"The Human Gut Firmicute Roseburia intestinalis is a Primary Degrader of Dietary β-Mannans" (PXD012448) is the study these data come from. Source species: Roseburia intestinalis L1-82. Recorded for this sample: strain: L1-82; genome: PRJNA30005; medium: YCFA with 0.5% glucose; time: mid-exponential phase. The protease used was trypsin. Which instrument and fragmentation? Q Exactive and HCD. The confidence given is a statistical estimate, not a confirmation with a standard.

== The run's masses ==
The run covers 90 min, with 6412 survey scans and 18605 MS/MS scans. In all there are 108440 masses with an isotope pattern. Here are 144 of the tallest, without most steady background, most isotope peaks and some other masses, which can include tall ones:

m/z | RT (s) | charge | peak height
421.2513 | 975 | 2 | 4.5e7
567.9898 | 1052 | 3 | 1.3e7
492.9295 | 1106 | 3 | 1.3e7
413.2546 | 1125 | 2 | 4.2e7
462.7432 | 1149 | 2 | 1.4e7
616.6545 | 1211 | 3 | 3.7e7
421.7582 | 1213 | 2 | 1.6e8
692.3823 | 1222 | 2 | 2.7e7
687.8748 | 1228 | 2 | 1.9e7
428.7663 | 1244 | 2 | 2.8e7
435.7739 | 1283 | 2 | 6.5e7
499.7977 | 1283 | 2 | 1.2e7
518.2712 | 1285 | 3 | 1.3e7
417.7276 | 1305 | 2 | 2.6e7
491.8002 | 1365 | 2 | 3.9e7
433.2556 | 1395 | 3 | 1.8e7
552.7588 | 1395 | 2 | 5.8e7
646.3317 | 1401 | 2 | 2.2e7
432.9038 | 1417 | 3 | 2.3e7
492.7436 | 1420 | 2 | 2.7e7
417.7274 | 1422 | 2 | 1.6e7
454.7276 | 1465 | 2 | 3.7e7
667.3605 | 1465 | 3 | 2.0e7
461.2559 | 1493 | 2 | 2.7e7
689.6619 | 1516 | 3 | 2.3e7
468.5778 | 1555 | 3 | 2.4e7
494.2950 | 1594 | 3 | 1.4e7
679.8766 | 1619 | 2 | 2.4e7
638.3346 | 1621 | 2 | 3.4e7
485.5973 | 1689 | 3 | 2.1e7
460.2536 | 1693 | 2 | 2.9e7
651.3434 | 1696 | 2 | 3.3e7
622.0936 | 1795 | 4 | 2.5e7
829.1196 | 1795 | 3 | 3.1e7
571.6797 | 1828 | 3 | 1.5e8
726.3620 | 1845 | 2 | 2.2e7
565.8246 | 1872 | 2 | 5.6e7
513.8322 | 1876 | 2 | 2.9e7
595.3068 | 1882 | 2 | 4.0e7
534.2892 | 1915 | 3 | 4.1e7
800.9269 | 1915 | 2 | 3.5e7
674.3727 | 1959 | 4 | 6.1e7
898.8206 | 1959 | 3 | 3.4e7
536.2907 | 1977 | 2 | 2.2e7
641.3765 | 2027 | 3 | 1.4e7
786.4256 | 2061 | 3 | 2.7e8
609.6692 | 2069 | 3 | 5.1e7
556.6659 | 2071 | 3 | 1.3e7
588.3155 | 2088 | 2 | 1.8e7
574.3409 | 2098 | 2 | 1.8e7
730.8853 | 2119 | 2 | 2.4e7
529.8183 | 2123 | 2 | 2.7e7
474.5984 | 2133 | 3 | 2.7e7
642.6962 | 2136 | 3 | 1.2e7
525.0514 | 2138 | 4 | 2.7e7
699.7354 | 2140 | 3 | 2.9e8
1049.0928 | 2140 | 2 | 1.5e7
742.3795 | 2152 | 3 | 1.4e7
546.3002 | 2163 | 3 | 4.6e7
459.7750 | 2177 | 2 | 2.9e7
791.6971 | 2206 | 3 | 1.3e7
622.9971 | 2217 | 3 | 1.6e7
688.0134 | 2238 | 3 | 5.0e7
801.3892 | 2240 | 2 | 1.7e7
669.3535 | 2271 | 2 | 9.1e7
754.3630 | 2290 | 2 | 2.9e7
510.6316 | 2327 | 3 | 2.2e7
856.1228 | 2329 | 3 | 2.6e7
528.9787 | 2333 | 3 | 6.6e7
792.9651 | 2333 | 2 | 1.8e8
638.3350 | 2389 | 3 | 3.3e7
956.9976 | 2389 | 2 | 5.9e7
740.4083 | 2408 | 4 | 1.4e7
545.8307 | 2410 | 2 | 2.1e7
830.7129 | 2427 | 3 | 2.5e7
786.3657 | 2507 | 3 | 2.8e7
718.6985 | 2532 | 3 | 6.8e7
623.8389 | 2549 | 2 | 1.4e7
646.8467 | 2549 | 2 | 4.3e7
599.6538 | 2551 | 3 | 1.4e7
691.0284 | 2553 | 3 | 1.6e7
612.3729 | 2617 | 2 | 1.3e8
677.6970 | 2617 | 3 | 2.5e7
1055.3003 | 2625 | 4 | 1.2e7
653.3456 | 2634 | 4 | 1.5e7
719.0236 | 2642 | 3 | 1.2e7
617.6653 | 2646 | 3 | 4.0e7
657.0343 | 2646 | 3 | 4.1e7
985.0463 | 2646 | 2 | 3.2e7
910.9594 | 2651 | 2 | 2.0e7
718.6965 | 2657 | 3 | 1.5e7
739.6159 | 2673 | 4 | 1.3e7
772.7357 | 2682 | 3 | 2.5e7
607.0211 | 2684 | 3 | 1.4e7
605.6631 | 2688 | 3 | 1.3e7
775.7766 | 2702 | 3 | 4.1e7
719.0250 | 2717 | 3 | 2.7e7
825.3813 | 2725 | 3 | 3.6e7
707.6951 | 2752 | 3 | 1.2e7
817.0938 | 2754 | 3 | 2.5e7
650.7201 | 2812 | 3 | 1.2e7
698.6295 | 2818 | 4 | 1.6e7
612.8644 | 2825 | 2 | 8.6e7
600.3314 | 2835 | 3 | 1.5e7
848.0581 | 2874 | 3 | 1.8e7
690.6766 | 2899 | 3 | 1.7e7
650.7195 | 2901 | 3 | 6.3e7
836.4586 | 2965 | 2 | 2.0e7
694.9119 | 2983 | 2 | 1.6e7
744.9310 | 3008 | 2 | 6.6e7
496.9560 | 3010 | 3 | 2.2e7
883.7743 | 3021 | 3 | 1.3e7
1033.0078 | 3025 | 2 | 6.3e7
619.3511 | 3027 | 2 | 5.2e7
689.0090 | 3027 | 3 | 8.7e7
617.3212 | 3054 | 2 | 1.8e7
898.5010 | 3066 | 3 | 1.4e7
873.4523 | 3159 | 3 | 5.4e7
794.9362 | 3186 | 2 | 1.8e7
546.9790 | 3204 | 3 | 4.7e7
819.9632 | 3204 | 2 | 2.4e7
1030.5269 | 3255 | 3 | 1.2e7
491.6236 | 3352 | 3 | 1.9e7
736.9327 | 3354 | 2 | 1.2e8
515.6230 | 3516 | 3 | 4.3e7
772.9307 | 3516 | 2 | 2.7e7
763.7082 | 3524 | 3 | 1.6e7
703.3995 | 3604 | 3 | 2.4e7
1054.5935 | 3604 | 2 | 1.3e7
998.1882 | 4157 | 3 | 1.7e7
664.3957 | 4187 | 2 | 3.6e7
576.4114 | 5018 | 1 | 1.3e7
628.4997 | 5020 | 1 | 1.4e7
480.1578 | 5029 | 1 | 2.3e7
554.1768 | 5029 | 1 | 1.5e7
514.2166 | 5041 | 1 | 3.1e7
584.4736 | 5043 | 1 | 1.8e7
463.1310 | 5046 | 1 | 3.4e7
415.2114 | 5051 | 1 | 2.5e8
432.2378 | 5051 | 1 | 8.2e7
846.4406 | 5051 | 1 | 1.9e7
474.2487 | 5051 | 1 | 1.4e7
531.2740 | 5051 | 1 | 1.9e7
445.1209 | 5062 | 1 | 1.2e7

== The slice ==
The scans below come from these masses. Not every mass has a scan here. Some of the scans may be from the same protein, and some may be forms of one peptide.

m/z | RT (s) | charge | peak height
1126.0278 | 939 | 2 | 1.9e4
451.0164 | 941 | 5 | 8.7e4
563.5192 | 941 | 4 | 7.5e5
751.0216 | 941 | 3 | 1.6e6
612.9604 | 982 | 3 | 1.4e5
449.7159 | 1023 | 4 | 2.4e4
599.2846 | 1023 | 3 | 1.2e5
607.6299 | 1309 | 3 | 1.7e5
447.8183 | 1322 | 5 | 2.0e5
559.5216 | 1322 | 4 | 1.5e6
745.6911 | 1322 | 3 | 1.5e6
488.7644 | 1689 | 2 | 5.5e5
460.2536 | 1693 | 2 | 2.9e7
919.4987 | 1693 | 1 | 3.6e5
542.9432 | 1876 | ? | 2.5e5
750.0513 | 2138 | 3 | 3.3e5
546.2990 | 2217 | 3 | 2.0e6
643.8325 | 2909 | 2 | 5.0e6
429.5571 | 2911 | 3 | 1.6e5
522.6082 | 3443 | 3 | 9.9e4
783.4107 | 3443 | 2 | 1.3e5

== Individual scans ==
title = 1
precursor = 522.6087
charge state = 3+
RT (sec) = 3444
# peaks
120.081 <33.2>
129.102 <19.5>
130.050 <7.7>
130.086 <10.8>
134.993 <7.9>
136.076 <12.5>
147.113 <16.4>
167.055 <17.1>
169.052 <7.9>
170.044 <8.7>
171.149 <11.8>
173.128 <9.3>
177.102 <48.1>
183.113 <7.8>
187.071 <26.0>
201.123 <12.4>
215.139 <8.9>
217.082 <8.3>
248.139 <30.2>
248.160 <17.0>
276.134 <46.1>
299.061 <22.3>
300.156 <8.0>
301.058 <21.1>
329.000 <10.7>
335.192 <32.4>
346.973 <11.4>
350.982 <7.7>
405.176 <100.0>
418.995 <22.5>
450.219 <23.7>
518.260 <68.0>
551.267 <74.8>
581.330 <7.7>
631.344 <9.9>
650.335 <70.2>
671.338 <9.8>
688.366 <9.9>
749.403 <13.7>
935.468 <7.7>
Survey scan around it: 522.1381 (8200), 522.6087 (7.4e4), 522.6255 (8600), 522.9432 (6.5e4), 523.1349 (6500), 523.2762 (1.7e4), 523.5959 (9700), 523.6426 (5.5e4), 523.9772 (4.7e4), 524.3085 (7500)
Best candidate: (cam)-FAELLGEVVTDSTK
Reliability: 0.75
From: Reverse rubrerythrin-1 (rbr3A, C7GAM0), if the peptide is right
Annotation: 147.113 y_1+; 248.160 y_2+; 335.192 y_3+; 450.219 y_4+; 551.267 y_5+; 650.335 y_6+; 749.403 y_7+; 935.468 y_9+; 276.134 b_2+; 405.176 b_3+; 518.260 b_4+; 631.344 b_5+; 688.366 b_6+; 129.102 y_1-H2O+; 130.086 y_1-NH3+; 177.102 a_1+; 248.139 a_2+; 173.128 int(VT-CO); 183.113 int(VT-H2O); 187.071 int(GE); 201.123 int(VT); 217.082 int(TD); 300.156 int(LGE); 120.081 Imm-F

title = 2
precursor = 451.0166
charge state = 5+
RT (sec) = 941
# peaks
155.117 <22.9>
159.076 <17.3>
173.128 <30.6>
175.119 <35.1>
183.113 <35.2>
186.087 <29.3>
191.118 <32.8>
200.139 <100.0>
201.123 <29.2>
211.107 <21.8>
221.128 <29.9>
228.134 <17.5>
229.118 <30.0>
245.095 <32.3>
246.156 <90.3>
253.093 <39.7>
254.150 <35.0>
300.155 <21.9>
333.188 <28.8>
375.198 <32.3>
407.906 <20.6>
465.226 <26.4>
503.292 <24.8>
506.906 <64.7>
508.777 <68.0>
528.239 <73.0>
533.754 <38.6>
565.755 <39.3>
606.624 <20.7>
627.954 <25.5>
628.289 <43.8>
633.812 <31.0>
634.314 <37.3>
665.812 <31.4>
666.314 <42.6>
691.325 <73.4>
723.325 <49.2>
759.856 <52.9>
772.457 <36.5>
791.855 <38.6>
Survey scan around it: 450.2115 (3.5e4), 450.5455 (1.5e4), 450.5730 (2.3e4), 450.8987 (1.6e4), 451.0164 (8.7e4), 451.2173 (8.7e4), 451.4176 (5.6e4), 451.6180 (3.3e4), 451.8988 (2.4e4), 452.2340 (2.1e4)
Best candidate: AANLDAIHDTVHEM(ox)ARDEAR
Reliability: 0.90
From: Reverse rubrerythrin-1 (rbr3A, C7GAM0)
Annotation: 175.119 y_1+; 246.156 y_2+; 375.198 y_3+; 565.755 y_9++; 665.812 y_11++; 723.325 y_12++; 791.855 y_13++; 528.239 y_13+++; 627.954 y_16+++; 533.754 y_9-CH4SO++; 633.812 y_11-CH4SO++; 691.325 y_12-CH4SO++; 759.856 y_13-CH4SO++; 300.155 int(LDA); 628.289 y_16+++ 13C; 634.314 y_11-CH4SO++ 13C; 666.314 y_11++ 13C

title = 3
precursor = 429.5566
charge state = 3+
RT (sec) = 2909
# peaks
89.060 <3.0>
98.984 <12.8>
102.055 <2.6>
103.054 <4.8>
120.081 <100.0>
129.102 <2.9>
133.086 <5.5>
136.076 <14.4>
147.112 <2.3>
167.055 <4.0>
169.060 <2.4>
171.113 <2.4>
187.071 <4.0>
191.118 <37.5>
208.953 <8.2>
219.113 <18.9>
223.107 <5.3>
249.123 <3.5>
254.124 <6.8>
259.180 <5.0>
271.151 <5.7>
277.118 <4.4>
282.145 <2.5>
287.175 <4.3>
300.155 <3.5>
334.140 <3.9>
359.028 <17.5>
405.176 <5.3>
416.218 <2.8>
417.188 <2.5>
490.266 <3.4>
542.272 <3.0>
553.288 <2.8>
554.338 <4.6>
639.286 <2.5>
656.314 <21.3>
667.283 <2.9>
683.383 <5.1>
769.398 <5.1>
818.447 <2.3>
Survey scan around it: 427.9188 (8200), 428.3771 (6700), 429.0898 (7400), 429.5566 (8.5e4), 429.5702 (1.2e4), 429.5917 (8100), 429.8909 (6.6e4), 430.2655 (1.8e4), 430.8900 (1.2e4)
Best candidate: AFEGLLNRYFG
Reliability: 0.99
From: Reverse rubrerythrin-1 (rbr3A, C7GAM0)
Annotation: 223.107 y_2+; 542.272 y_4+; 656.314 y_5+; 769.398 y_6+; 219.113 b_2+; 405.176 b_4+; 639.286 y_5-NH3+; 191.118 a_2+; 169.060 int(EG-H2O); 171.113 int(GL); 187.071 int(EG); 249.123 int(FE-CO); 271.151 int(NR); 277.118 int(FE); 282.145 int(EGL-H2O); 300.155 int(EGL); 334.140 int(FEG); 102.055 Imm-E; 120.081 Imm-F; 136.076 Imm-Y

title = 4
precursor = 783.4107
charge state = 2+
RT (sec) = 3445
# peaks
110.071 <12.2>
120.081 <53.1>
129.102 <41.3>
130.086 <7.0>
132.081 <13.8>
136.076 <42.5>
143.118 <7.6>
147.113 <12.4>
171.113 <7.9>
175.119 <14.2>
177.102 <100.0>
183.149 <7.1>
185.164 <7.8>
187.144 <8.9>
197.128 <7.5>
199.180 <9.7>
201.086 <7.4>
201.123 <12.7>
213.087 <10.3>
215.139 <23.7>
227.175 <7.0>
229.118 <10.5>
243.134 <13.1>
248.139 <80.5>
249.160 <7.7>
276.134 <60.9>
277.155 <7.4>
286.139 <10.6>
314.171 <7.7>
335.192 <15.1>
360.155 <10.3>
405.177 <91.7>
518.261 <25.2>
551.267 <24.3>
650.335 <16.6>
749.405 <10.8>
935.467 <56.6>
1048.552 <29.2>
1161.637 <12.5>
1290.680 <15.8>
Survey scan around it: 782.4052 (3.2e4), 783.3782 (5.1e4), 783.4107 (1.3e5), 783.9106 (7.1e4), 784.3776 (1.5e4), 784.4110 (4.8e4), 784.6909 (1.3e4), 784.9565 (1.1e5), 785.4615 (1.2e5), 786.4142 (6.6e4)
Best candidate: (cam)-FAELLGEVVTDSTK
Reliability: 0.70
From: Reverse rubrerythrin-1 (rbr3A, C7GAM0), if the peptide is right
Annotation: 147.113 y_1+; 335.192 y_3+; 551.267 y_5+; 650.335 y_6+; 749.405 y_7+; 935.467 y_9+; 1048.552 y_10+; 1161.637 y_11+; 1290.680 y_12+; 276.134 b_2+; 405.177 b_3+; 518.261 b_4+; 129.102 y_1-H2O+; 130.086 y_1-NH3+; 177.102 a_1+; 248.139 a_2+; 143.118 int(LG-CO); 171.113 int(LG); 199.180 int(LL-CO); 201.086 int(AE); 201.123 int(VT); 215.139 int(EL-CO); 227.175 int(LL); 229.118 int(EV); 243.134 int(EL); 286.139 int(GEV); 314.171 int(AEL); 120.081 Imm-F

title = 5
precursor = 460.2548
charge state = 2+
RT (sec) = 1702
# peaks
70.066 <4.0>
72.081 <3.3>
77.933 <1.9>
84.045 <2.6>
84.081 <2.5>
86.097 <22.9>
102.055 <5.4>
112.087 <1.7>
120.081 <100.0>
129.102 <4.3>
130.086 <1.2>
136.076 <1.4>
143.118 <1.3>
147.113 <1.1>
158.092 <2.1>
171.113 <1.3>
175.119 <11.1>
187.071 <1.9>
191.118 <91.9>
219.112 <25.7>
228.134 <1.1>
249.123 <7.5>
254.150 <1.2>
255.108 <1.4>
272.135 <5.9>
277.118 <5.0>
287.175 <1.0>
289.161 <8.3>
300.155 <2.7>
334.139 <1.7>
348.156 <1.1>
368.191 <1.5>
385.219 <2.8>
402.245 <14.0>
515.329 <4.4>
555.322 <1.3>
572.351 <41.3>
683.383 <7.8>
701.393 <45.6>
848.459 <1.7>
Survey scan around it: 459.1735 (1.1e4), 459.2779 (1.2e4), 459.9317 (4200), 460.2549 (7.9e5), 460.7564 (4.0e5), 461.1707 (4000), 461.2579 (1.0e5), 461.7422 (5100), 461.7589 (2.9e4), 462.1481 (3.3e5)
Relative to scan 3, this peptide measures about 367.15 Da lighter. Shared peaks include that scan's b_2+. Moved by the same mass: that scan's y_4+ to 175.119 (y_1+ here), y_5+ to 289.161 (y_2+ here), y_6+ to 402.245 (y_3+ here).
Best candidate: AFEGLLNR
Reliability: 0.99
From: Reverse rubrerythrin-1 (rbr3A, C7GAM0)
Annotation: 175.119 y_1+; 289.161 y_2+; 402.245 y_3+; 515.329 y_4+; 572.351 y_5+; 701.393 y_6+; 848.459 y_7+; 219.112 b_2+; 348.156 b_3+; 158.092 y_1-NH3+; 272.135 y_2-NH3+; 385.219 y_3-NH3+; 555.322 y_5-NH3+; 683.383 y_6-H2O+; 191.118 a_2+; 143.118 int(GL-CO); 171.113 int(GL); 187.071 int(EG); 228.134 int(LN); 249.123 int(FE-CO); 277.118 int(FE); 300.155 int(EGL); 334.139 int(FEG); 84.045 Imm-E-H2O; 86.097 Imm-L/I; 102.055 Imm-E; 112.087 Imm-R-NH3; 120.081 Imm-F

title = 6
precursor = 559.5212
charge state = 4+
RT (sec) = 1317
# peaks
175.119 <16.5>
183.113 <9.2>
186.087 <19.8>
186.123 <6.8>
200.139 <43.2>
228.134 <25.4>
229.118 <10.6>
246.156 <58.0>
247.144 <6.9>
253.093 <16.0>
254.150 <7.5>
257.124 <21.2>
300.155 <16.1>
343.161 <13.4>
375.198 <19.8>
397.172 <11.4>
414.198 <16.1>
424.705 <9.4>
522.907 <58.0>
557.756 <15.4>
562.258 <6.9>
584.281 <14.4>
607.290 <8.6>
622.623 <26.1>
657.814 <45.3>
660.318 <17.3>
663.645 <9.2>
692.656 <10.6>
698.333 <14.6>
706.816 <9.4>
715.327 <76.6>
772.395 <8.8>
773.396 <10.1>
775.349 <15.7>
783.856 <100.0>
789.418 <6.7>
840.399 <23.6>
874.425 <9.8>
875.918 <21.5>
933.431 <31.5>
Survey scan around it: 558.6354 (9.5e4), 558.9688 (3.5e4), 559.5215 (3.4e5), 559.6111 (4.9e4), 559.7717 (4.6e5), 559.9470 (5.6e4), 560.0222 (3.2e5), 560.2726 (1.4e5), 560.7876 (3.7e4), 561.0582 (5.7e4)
Against scan 2, this peptide measures about 15.99 Da lighter. Shared peaks include that scan's y_1+, y_2+ and y_3+. Shifted by that mass, divided by the ion's charge: scan 2's y_9++ to 557.756, y_11++ to 657.814, y_12++ to 715.327, y_13++ to 783.856, y_13+++ to 522.907.
Best candidate: AANLDAIHDTVHEMARDEAR
Reliability: 0.99
From: Reverse rubrerythrin-1 (rbr3A, C7GAM0)
Annotation: 175.119 y_1+; 246.156 y_2+; 375.198 y_3+; 424.705 y_7++; 557.756 y_9++; 607.290 y_10++; 657.814 y_11++; 715.327 y_12++; 783.856 y_13++; 522.907 y_13+++; 840.399 y_14++; 875.918 y_15++; 584.281 y_15+++; 933.431 y_16++; 622.623 y_16+++; 660.318 y_17+++; 698.333 y_18+++; 257.124 b_3+; 706.816 y_12-NH3++; 775.349 y_13-NH3++; 186.087 int(AN); 200.139 int(NL-CO); 228.134 int(NL); 229.118 int(LD); 253.093 int(HD); 300.155 int(LDA); 343.161 int(NLD); 414.198 int(ANLD)

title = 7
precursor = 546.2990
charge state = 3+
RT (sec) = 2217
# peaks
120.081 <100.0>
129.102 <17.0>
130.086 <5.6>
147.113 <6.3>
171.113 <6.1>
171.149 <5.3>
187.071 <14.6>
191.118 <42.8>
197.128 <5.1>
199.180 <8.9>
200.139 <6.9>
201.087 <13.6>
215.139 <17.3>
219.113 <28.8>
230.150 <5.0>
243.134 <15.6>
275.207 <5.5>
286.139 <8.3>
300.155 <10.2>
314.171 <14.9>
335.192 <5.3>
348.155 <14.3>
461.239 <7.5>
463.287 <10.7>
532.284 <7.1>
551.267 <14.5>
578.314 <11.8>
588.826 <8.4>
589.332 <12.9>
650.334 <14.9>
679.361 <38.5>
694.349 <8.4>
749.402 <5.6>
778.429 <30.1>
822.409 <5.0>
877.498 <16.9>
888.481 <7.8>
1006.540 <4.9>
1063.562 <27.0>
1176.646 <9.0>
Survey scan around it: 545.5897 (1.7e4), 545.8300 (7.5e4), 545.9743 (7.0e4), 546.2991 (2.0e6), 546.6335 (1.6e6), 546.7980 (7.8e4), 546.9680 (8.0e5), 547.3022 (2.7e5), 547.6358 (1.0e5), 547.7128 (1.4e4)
Best candidate: FAELLGEVVTDSTKK
Reliability: 0.99
From: Reverse rubrerythrin-1 (rbr3A, C7GAM0)
Annotation: 147.113 y_1+; 275.207 y_2+; 463.287 y_4+; 578.314 y_5+; 679.361 y_6+; 778.429 y_7+; 877.498 y_8+; 1006.540 y_9+; 1063.562 y_10+; 532.284 y_10++; 1176.646 y_11+; 588.826 y_11++; 219.113 b_2+; 348.155 b_3+; 461.239 b_4+; 129.102 y_1-H2O+; 130.086 y_1-NH3+; 191.118 a_2+; 171.113 int(LG); 187.071 int(GE); 201.087 int(AE); 215.139 int(EL-CO); 230.150 int(TK); 243.134 int(EL); 286.139 int(GEV); 300.155 int(LGE); 314.171 int(AEL); 120.081 Imm-F

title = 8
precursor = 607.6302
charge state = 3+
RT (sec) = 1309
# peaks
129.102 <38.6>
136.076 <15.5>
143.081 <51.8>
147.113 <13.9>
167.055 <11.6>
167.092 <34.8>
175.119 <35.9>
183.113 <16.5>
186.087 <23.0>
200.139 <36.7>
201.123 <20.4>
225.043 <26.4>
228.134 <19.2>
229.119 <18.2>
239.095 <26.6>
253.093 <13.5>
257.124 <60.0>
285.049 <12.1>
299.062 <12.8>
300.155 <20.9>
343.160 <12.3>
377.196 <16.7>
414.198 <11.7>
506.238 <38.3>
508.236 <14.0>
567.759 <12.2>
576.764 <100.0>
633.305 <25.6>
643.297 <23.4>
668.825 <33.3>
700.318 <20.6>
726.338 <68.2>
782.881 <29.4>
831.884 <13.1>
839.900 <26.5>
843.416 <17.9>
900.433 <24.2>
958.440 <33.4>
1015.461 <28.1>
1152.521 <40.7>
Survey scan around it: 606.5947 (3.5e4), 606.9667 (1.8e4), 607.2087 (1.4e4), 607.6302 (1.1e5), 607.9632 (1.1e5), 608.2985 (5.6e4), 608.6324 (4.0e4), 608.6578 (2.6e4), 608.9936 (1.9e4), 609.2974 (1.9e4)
Compared with scan 6, this peptide measures about 414.19 Da lighter. The peaks in common include that scan's b_3+ and y_1+. Shifted by that mass, divided by the ion's charge: scan 6's y_12++ to 508.236 (y_8++ here), y_13++ to 576.764 (y_9++ here), y_14++ to 633.305 (y_10++ here), y_15++ to 668.825 (y_11++ here), y_16++ to 726.338 (y_12++ here).
Best candidate: AANLDAIHDTVH(cam)EMAR
Reliability: 0.55
Runners-up: AANLDAIHD(cam)TVHEMAR 0.10; AANLDAIH(cam)DTVHEMAR 0.05
Too few site-determining ions to place the modification firmly.
From: Reverse rubrerythrin-1 (rbr3A, C7GAM0), if the peptide is right
Annotation, taking the likeliest candidate: 175.119 y_1+; 377.196 y_3+; 506.238 y_4+; 700.318 y_5+; 900.433 y_7+; 1015.461 y_8+; 508.236 y_8++; 1152.521 y_9+; 576.764 y_9++; 633.305 y_10++; 668.825 y_11++; 726.338 y_12++; 782.881 y_13++; 839.900 y_14++; 143.081 b_2+; 257.124 b_3+; 567.759 y_9-H2O++; 183.113 int(TV-H2O); 186.087 int(AN); 200.139 int(NL-CO); 201.123 int(TV); 228.134 int(NL); 229.119 int(LD); 253.093 int(HD); 300.155 int(LDA); 343.160 int(NLD); 414.198 int(ANLD)

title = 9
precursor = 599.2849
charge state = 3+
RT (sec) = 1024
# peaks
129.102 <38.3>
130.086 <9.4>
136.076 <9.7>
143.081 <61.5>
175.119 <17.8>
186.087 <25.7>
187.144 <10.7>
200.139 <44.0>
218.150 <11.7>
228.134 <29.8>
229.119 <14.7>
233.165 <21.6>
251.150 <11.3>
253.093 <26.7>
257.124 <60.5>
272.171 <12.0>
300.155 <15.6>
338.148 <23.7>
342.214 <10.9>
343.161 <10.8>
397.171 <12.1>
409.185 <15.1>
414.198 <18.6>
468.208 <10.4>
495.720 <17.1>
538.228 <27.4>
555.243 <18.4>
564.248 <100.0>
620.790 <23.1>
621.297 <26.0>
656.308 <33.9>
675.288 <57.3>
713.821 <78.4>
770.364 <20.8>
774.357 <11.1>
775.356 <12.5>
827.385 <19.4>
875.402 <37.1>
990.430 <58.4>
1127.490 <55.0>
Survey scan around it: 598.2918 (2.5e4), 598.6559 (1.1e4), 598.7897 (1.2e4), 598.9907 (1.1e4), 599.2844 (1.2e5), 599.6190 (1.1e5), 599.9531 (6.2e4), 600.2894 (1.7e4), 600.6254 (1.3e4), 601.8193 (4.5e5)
Against scan 6, this peptide measures about 439.22 Da lighter. Shared peaks include scan 6's b_3+ and y_1+. Shifted by that mass, divided by the ion's charge: that scan's y_9++ to 338.148 (y_5++ here), y_12++ to 495.720 (y_8++ here), y_13++ to 564.248 (y_9++ here), y_14++ to 620.790 (y_10++ here), y_15++ to 656.308 (y_11++ here).
Best candidate: AANLDAIHDTVHEM(diox)AR
Reliability: 0.85
From: Reverse rubrerythrin-1 (rbr3A, C7GAM0)
Annotation: 175.119 y_1+; 409.185 y_3+; 538.228 y_4+; 675.288 y_5+; 338.148 y_5++; 774.357 y_6+; 875.402 y_7+; 990.430 y_8+; 495.720 y_8++; 1127.490 y_9+; 564.248 y_9++; 620.790 y_10++; 656.308 y_11++; 713.821 y_12++; 770.364 y_13++; 827.385 y_14++; 143.081 b_2+; 257.124 b_3+; 555.243 y_9-H2O++; 468.208 b_5-NH3+; 621.297 b_12-NH3++; 186.087 int(AN); 200.139 int(NL-CO); 228.134 int(NL); 229.119 int(LD); 251.150 int(IH); 253.093 int(HD); 300.155 int(LDA); 343.161 int(NLD); 414.198 int(ANLD)

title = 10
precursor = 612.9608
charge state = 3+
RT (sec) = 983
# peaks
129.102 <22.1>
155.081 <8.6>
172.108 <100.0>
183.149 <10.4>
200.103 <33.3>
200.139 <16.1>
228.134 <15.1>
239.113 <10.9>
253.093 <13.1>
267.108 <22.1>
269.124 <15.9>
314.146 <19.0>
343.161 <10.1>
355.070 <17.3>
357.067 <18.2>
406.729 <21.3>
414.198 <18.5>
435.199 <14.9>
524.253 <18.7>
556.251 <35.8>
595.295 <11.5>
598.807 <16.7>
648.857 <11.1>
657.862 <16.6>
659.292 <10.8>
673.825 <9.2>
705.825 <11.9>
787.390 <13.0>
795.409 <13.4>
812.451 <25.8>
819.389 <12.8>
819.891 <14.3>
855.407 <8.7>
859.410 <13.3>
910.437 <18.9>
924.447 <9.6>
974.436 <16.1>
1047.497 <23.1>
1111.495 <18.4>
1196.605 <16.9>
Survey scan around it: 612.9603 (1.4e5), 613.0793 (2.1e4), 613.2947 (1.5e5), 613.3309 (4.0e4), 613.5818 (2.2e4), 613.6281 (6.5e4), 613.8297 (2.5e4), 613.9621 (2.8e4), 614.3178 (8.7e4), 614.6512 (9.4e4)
Best candidate: (cam)-AANLDAIHDTVHEM(ox)AR
Reliability: 0.35
From: Reverse rubrerythrin-1 (rbr3A, C7GAM0), if the peptide is right
Annotation: 659.292 y_5+; 859.410 y_7+; 974.436 y_8+; 1111.495 y_9+; 556.251 y_9++; 705.825 y_12++; 819.389 y_14++; 200.103 b_2+; 314.146 b_3+; 595.295 y_5-CH4SO+; 795.409 y_7-CH4SO+; 910.437 y_8-CH4SO+; 1047.497 y_9-CH4SO+; 524.253 y_9-CH4SO++; 673.825 y_12-CH4SO++; 787.390 y_14-CH4SO++; 172.108 a_2+; 200.139 int(NL-CO); 228.134 int(NL); 239.113 int(HE-CO); 253.093 int(HD); 267.108 int(HE); 343.161 int(NLD); 414.198 int(ANLD); 819.891 y_14++ 13C

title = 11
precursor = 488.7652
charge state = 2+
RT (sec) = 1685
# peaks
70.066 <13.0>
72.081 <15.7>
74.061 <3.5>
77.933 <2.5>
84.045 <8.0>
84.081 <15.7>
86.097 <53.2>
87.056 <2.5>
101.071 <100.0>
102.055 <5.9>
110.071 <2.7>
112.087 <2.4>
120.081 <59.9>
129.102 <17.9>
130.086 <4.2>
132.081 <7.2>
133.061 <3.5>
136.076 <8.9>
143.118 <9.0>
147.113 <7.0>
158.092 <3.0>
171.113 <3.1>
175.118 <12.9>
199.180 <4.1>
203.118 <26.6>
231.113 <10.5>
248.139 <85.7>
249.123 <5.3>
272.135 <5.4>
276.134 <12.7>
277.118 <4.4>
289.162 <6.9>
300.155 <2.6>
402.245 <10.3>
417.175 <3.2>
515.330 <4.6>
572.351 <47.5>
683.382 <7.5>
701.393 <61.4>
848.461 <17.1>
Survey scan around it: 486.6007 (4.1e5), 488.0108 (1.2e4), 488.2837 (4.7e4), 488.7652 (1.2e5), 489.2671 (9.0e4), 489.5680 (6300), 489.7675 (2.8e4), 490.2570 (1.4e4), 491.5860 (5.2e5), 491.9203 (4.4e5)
Against scan 5, this peptide measures about 57.02 Da heavier. Recurring here: that scan's y_1+, y_2+, y_3+, y_4+, y_5+, y_6+ and y_7+. Moved by the same mass: scan 5's b_2+ to 276.134.
Best candidate: (cam)-AFEGLLNR
Reliability: 0.85
From: Reverse rubrerythrin-1 (rbr3A, C7GAM0)
Annotation: 175.118 y_1+; 289.162 y_2+; 402.245 y_3+; 515.330 y_4+; 572.351 y_5+; 701.393 y_6+; 848.461 y_7+; 276.134 b_2+; 158.092 y_1-NH3+; 272.135 y_2-NH3+; 683.382 y_6-H2O+; 101.071 a_1+; 248.139 a_2+; 143.118 int(GL-CO); 171.113 int(GL); 249.123 int(FE-CO); 277.118 int(FE); 300.155 int(EGL); 84.045 Imm-E-H2O; 86.097 Imm-L/I; 87.056 Imm-N; 102.055 Imm-E; 112.087 Imm-R-NH3; 120.081 Imm-F

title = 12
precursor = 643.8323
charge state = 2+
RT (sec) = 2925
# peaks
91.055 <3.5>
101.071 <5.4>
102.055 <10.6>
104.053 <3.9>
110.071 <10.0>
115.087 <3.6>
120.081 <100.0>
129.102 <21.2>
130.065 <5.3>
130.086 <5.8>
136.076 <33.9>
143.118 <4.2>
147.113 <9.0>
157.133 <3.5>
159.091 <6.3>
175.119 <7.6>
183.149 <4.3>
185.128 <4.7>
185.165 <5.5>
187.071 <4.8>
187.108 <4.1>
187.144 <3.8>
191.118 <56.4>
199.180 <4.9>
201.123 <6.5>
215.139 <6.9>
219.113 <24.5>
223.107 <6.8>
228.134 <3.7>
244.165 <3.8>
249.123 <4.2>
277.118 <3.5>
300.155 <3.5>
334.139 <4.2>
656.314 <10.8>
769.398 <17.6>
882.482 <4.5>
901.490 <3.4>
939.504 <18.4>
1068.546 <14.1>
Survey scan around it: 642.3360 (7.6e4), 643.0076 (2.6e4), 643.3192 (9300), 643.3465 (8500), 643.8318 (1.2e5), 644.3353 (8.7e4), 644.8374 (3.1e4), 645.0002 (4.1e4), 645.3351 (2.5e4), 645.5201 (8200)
The same neutral mass as scan 3, in a different charge state and at about the same time. Recurring here: that scan's b_2+, y_2+, y_5+ and y_6+.
Best candidate: AFEGLLNRYFG
Reliability: 0.99
From: Reverse rubrerythrin-1 (rbr3A, C7GAM0)
Annotation: 223.107 y_2+; 656.314 y_5+; 769.398 y_6+; 882.482 y_7+; 939.504 y_8+; 1068.546 y_9+; 219.113 b_2+; 901.490 b_8+; 191.118 a_2+; 187.071 int(EG); 228.134 int(LN); 249.123 int(FE-CO); 277.118 int(FE); 300.155 int(EGL); 334.139 int(FEG); 102.055 Imm-E; 120.081 Imm-F; 136.076 Imm-Y

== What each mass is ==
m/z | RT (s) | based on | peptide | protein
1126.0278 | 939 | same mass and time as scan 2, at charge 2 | AANLDAIHDTVHEM(ox)ARDEAR | rbr3A
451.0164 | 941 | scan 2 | AANLDAIHDTVHEM(ox)ARDEAR | rbr3A
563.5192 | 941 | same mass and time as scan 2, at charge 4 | AANLDAIHDTVHEM(ox)ARDEAR | rbr3A
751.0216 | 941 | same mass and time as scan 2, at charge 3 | AANLDAIHDTVHEM(ox)ARDEAR | rbr3A
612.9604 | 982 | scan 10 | (cam)-AANLDAIHDTVHEM(ox)AR (only a guess) | rbr3A, if the peptide is right
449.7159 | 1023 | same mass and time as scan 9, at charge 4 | AANLDAIHDTVHEM(diox)AR | rbr3A
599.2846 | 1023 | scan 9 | AANLDAIHDTVHEM(diox)AR | rbr3A
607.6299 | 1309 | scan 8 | AANLDAIHDTVH(cam)EMAR (uncertain) | rbr3A, if the peptide is right
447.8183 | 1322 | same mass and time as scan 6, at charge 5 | AANLDAIHDTVHEMARDEAR | rbr3A
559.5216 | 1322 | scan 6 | AANLDAIHDTVHEMARDEAR | rbr3A
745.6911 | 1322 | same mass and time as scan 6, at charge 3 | AANLDAIHDTVHEMARDEAR | rbr3A
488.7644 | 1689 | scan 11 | (cam)-AFEGLLNR | rbr3A
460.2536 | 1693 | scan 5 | AFEGLLNR | rbr3A
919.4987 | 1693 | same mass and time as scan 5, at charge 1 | AFEGLLNR | rbr3A
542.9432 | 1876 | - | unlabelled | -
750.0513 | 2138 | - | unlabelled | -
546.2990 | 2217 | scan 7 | FAELLGEVVTDSTKK | rbr3A
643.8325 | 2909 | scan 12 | AFEGLLNRYFG | rbr3A
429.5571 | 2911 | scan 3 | AFEGLLNRYFG | rbr3A
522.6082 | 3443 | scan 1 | (cam)-FAELLGEVVTDSTK (uncertain) | rbr3A, if the peptide is right
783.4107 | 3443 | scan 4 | (cam)-FAELLGEVVTDSTK (uncertain) | rbr3A, if the peptide is right

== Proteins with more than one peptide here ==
- Scans 2, 3, 5, 6, 7, 9, 11 and 12: 5 peptides of Reverse rubrerythrin-1 (rbr3A, C7GAM0). These scans cover residues 108-122, 147-166 and 170-180 of its 180 residues. Scans 1, 4, 8 and 10 may belong here too.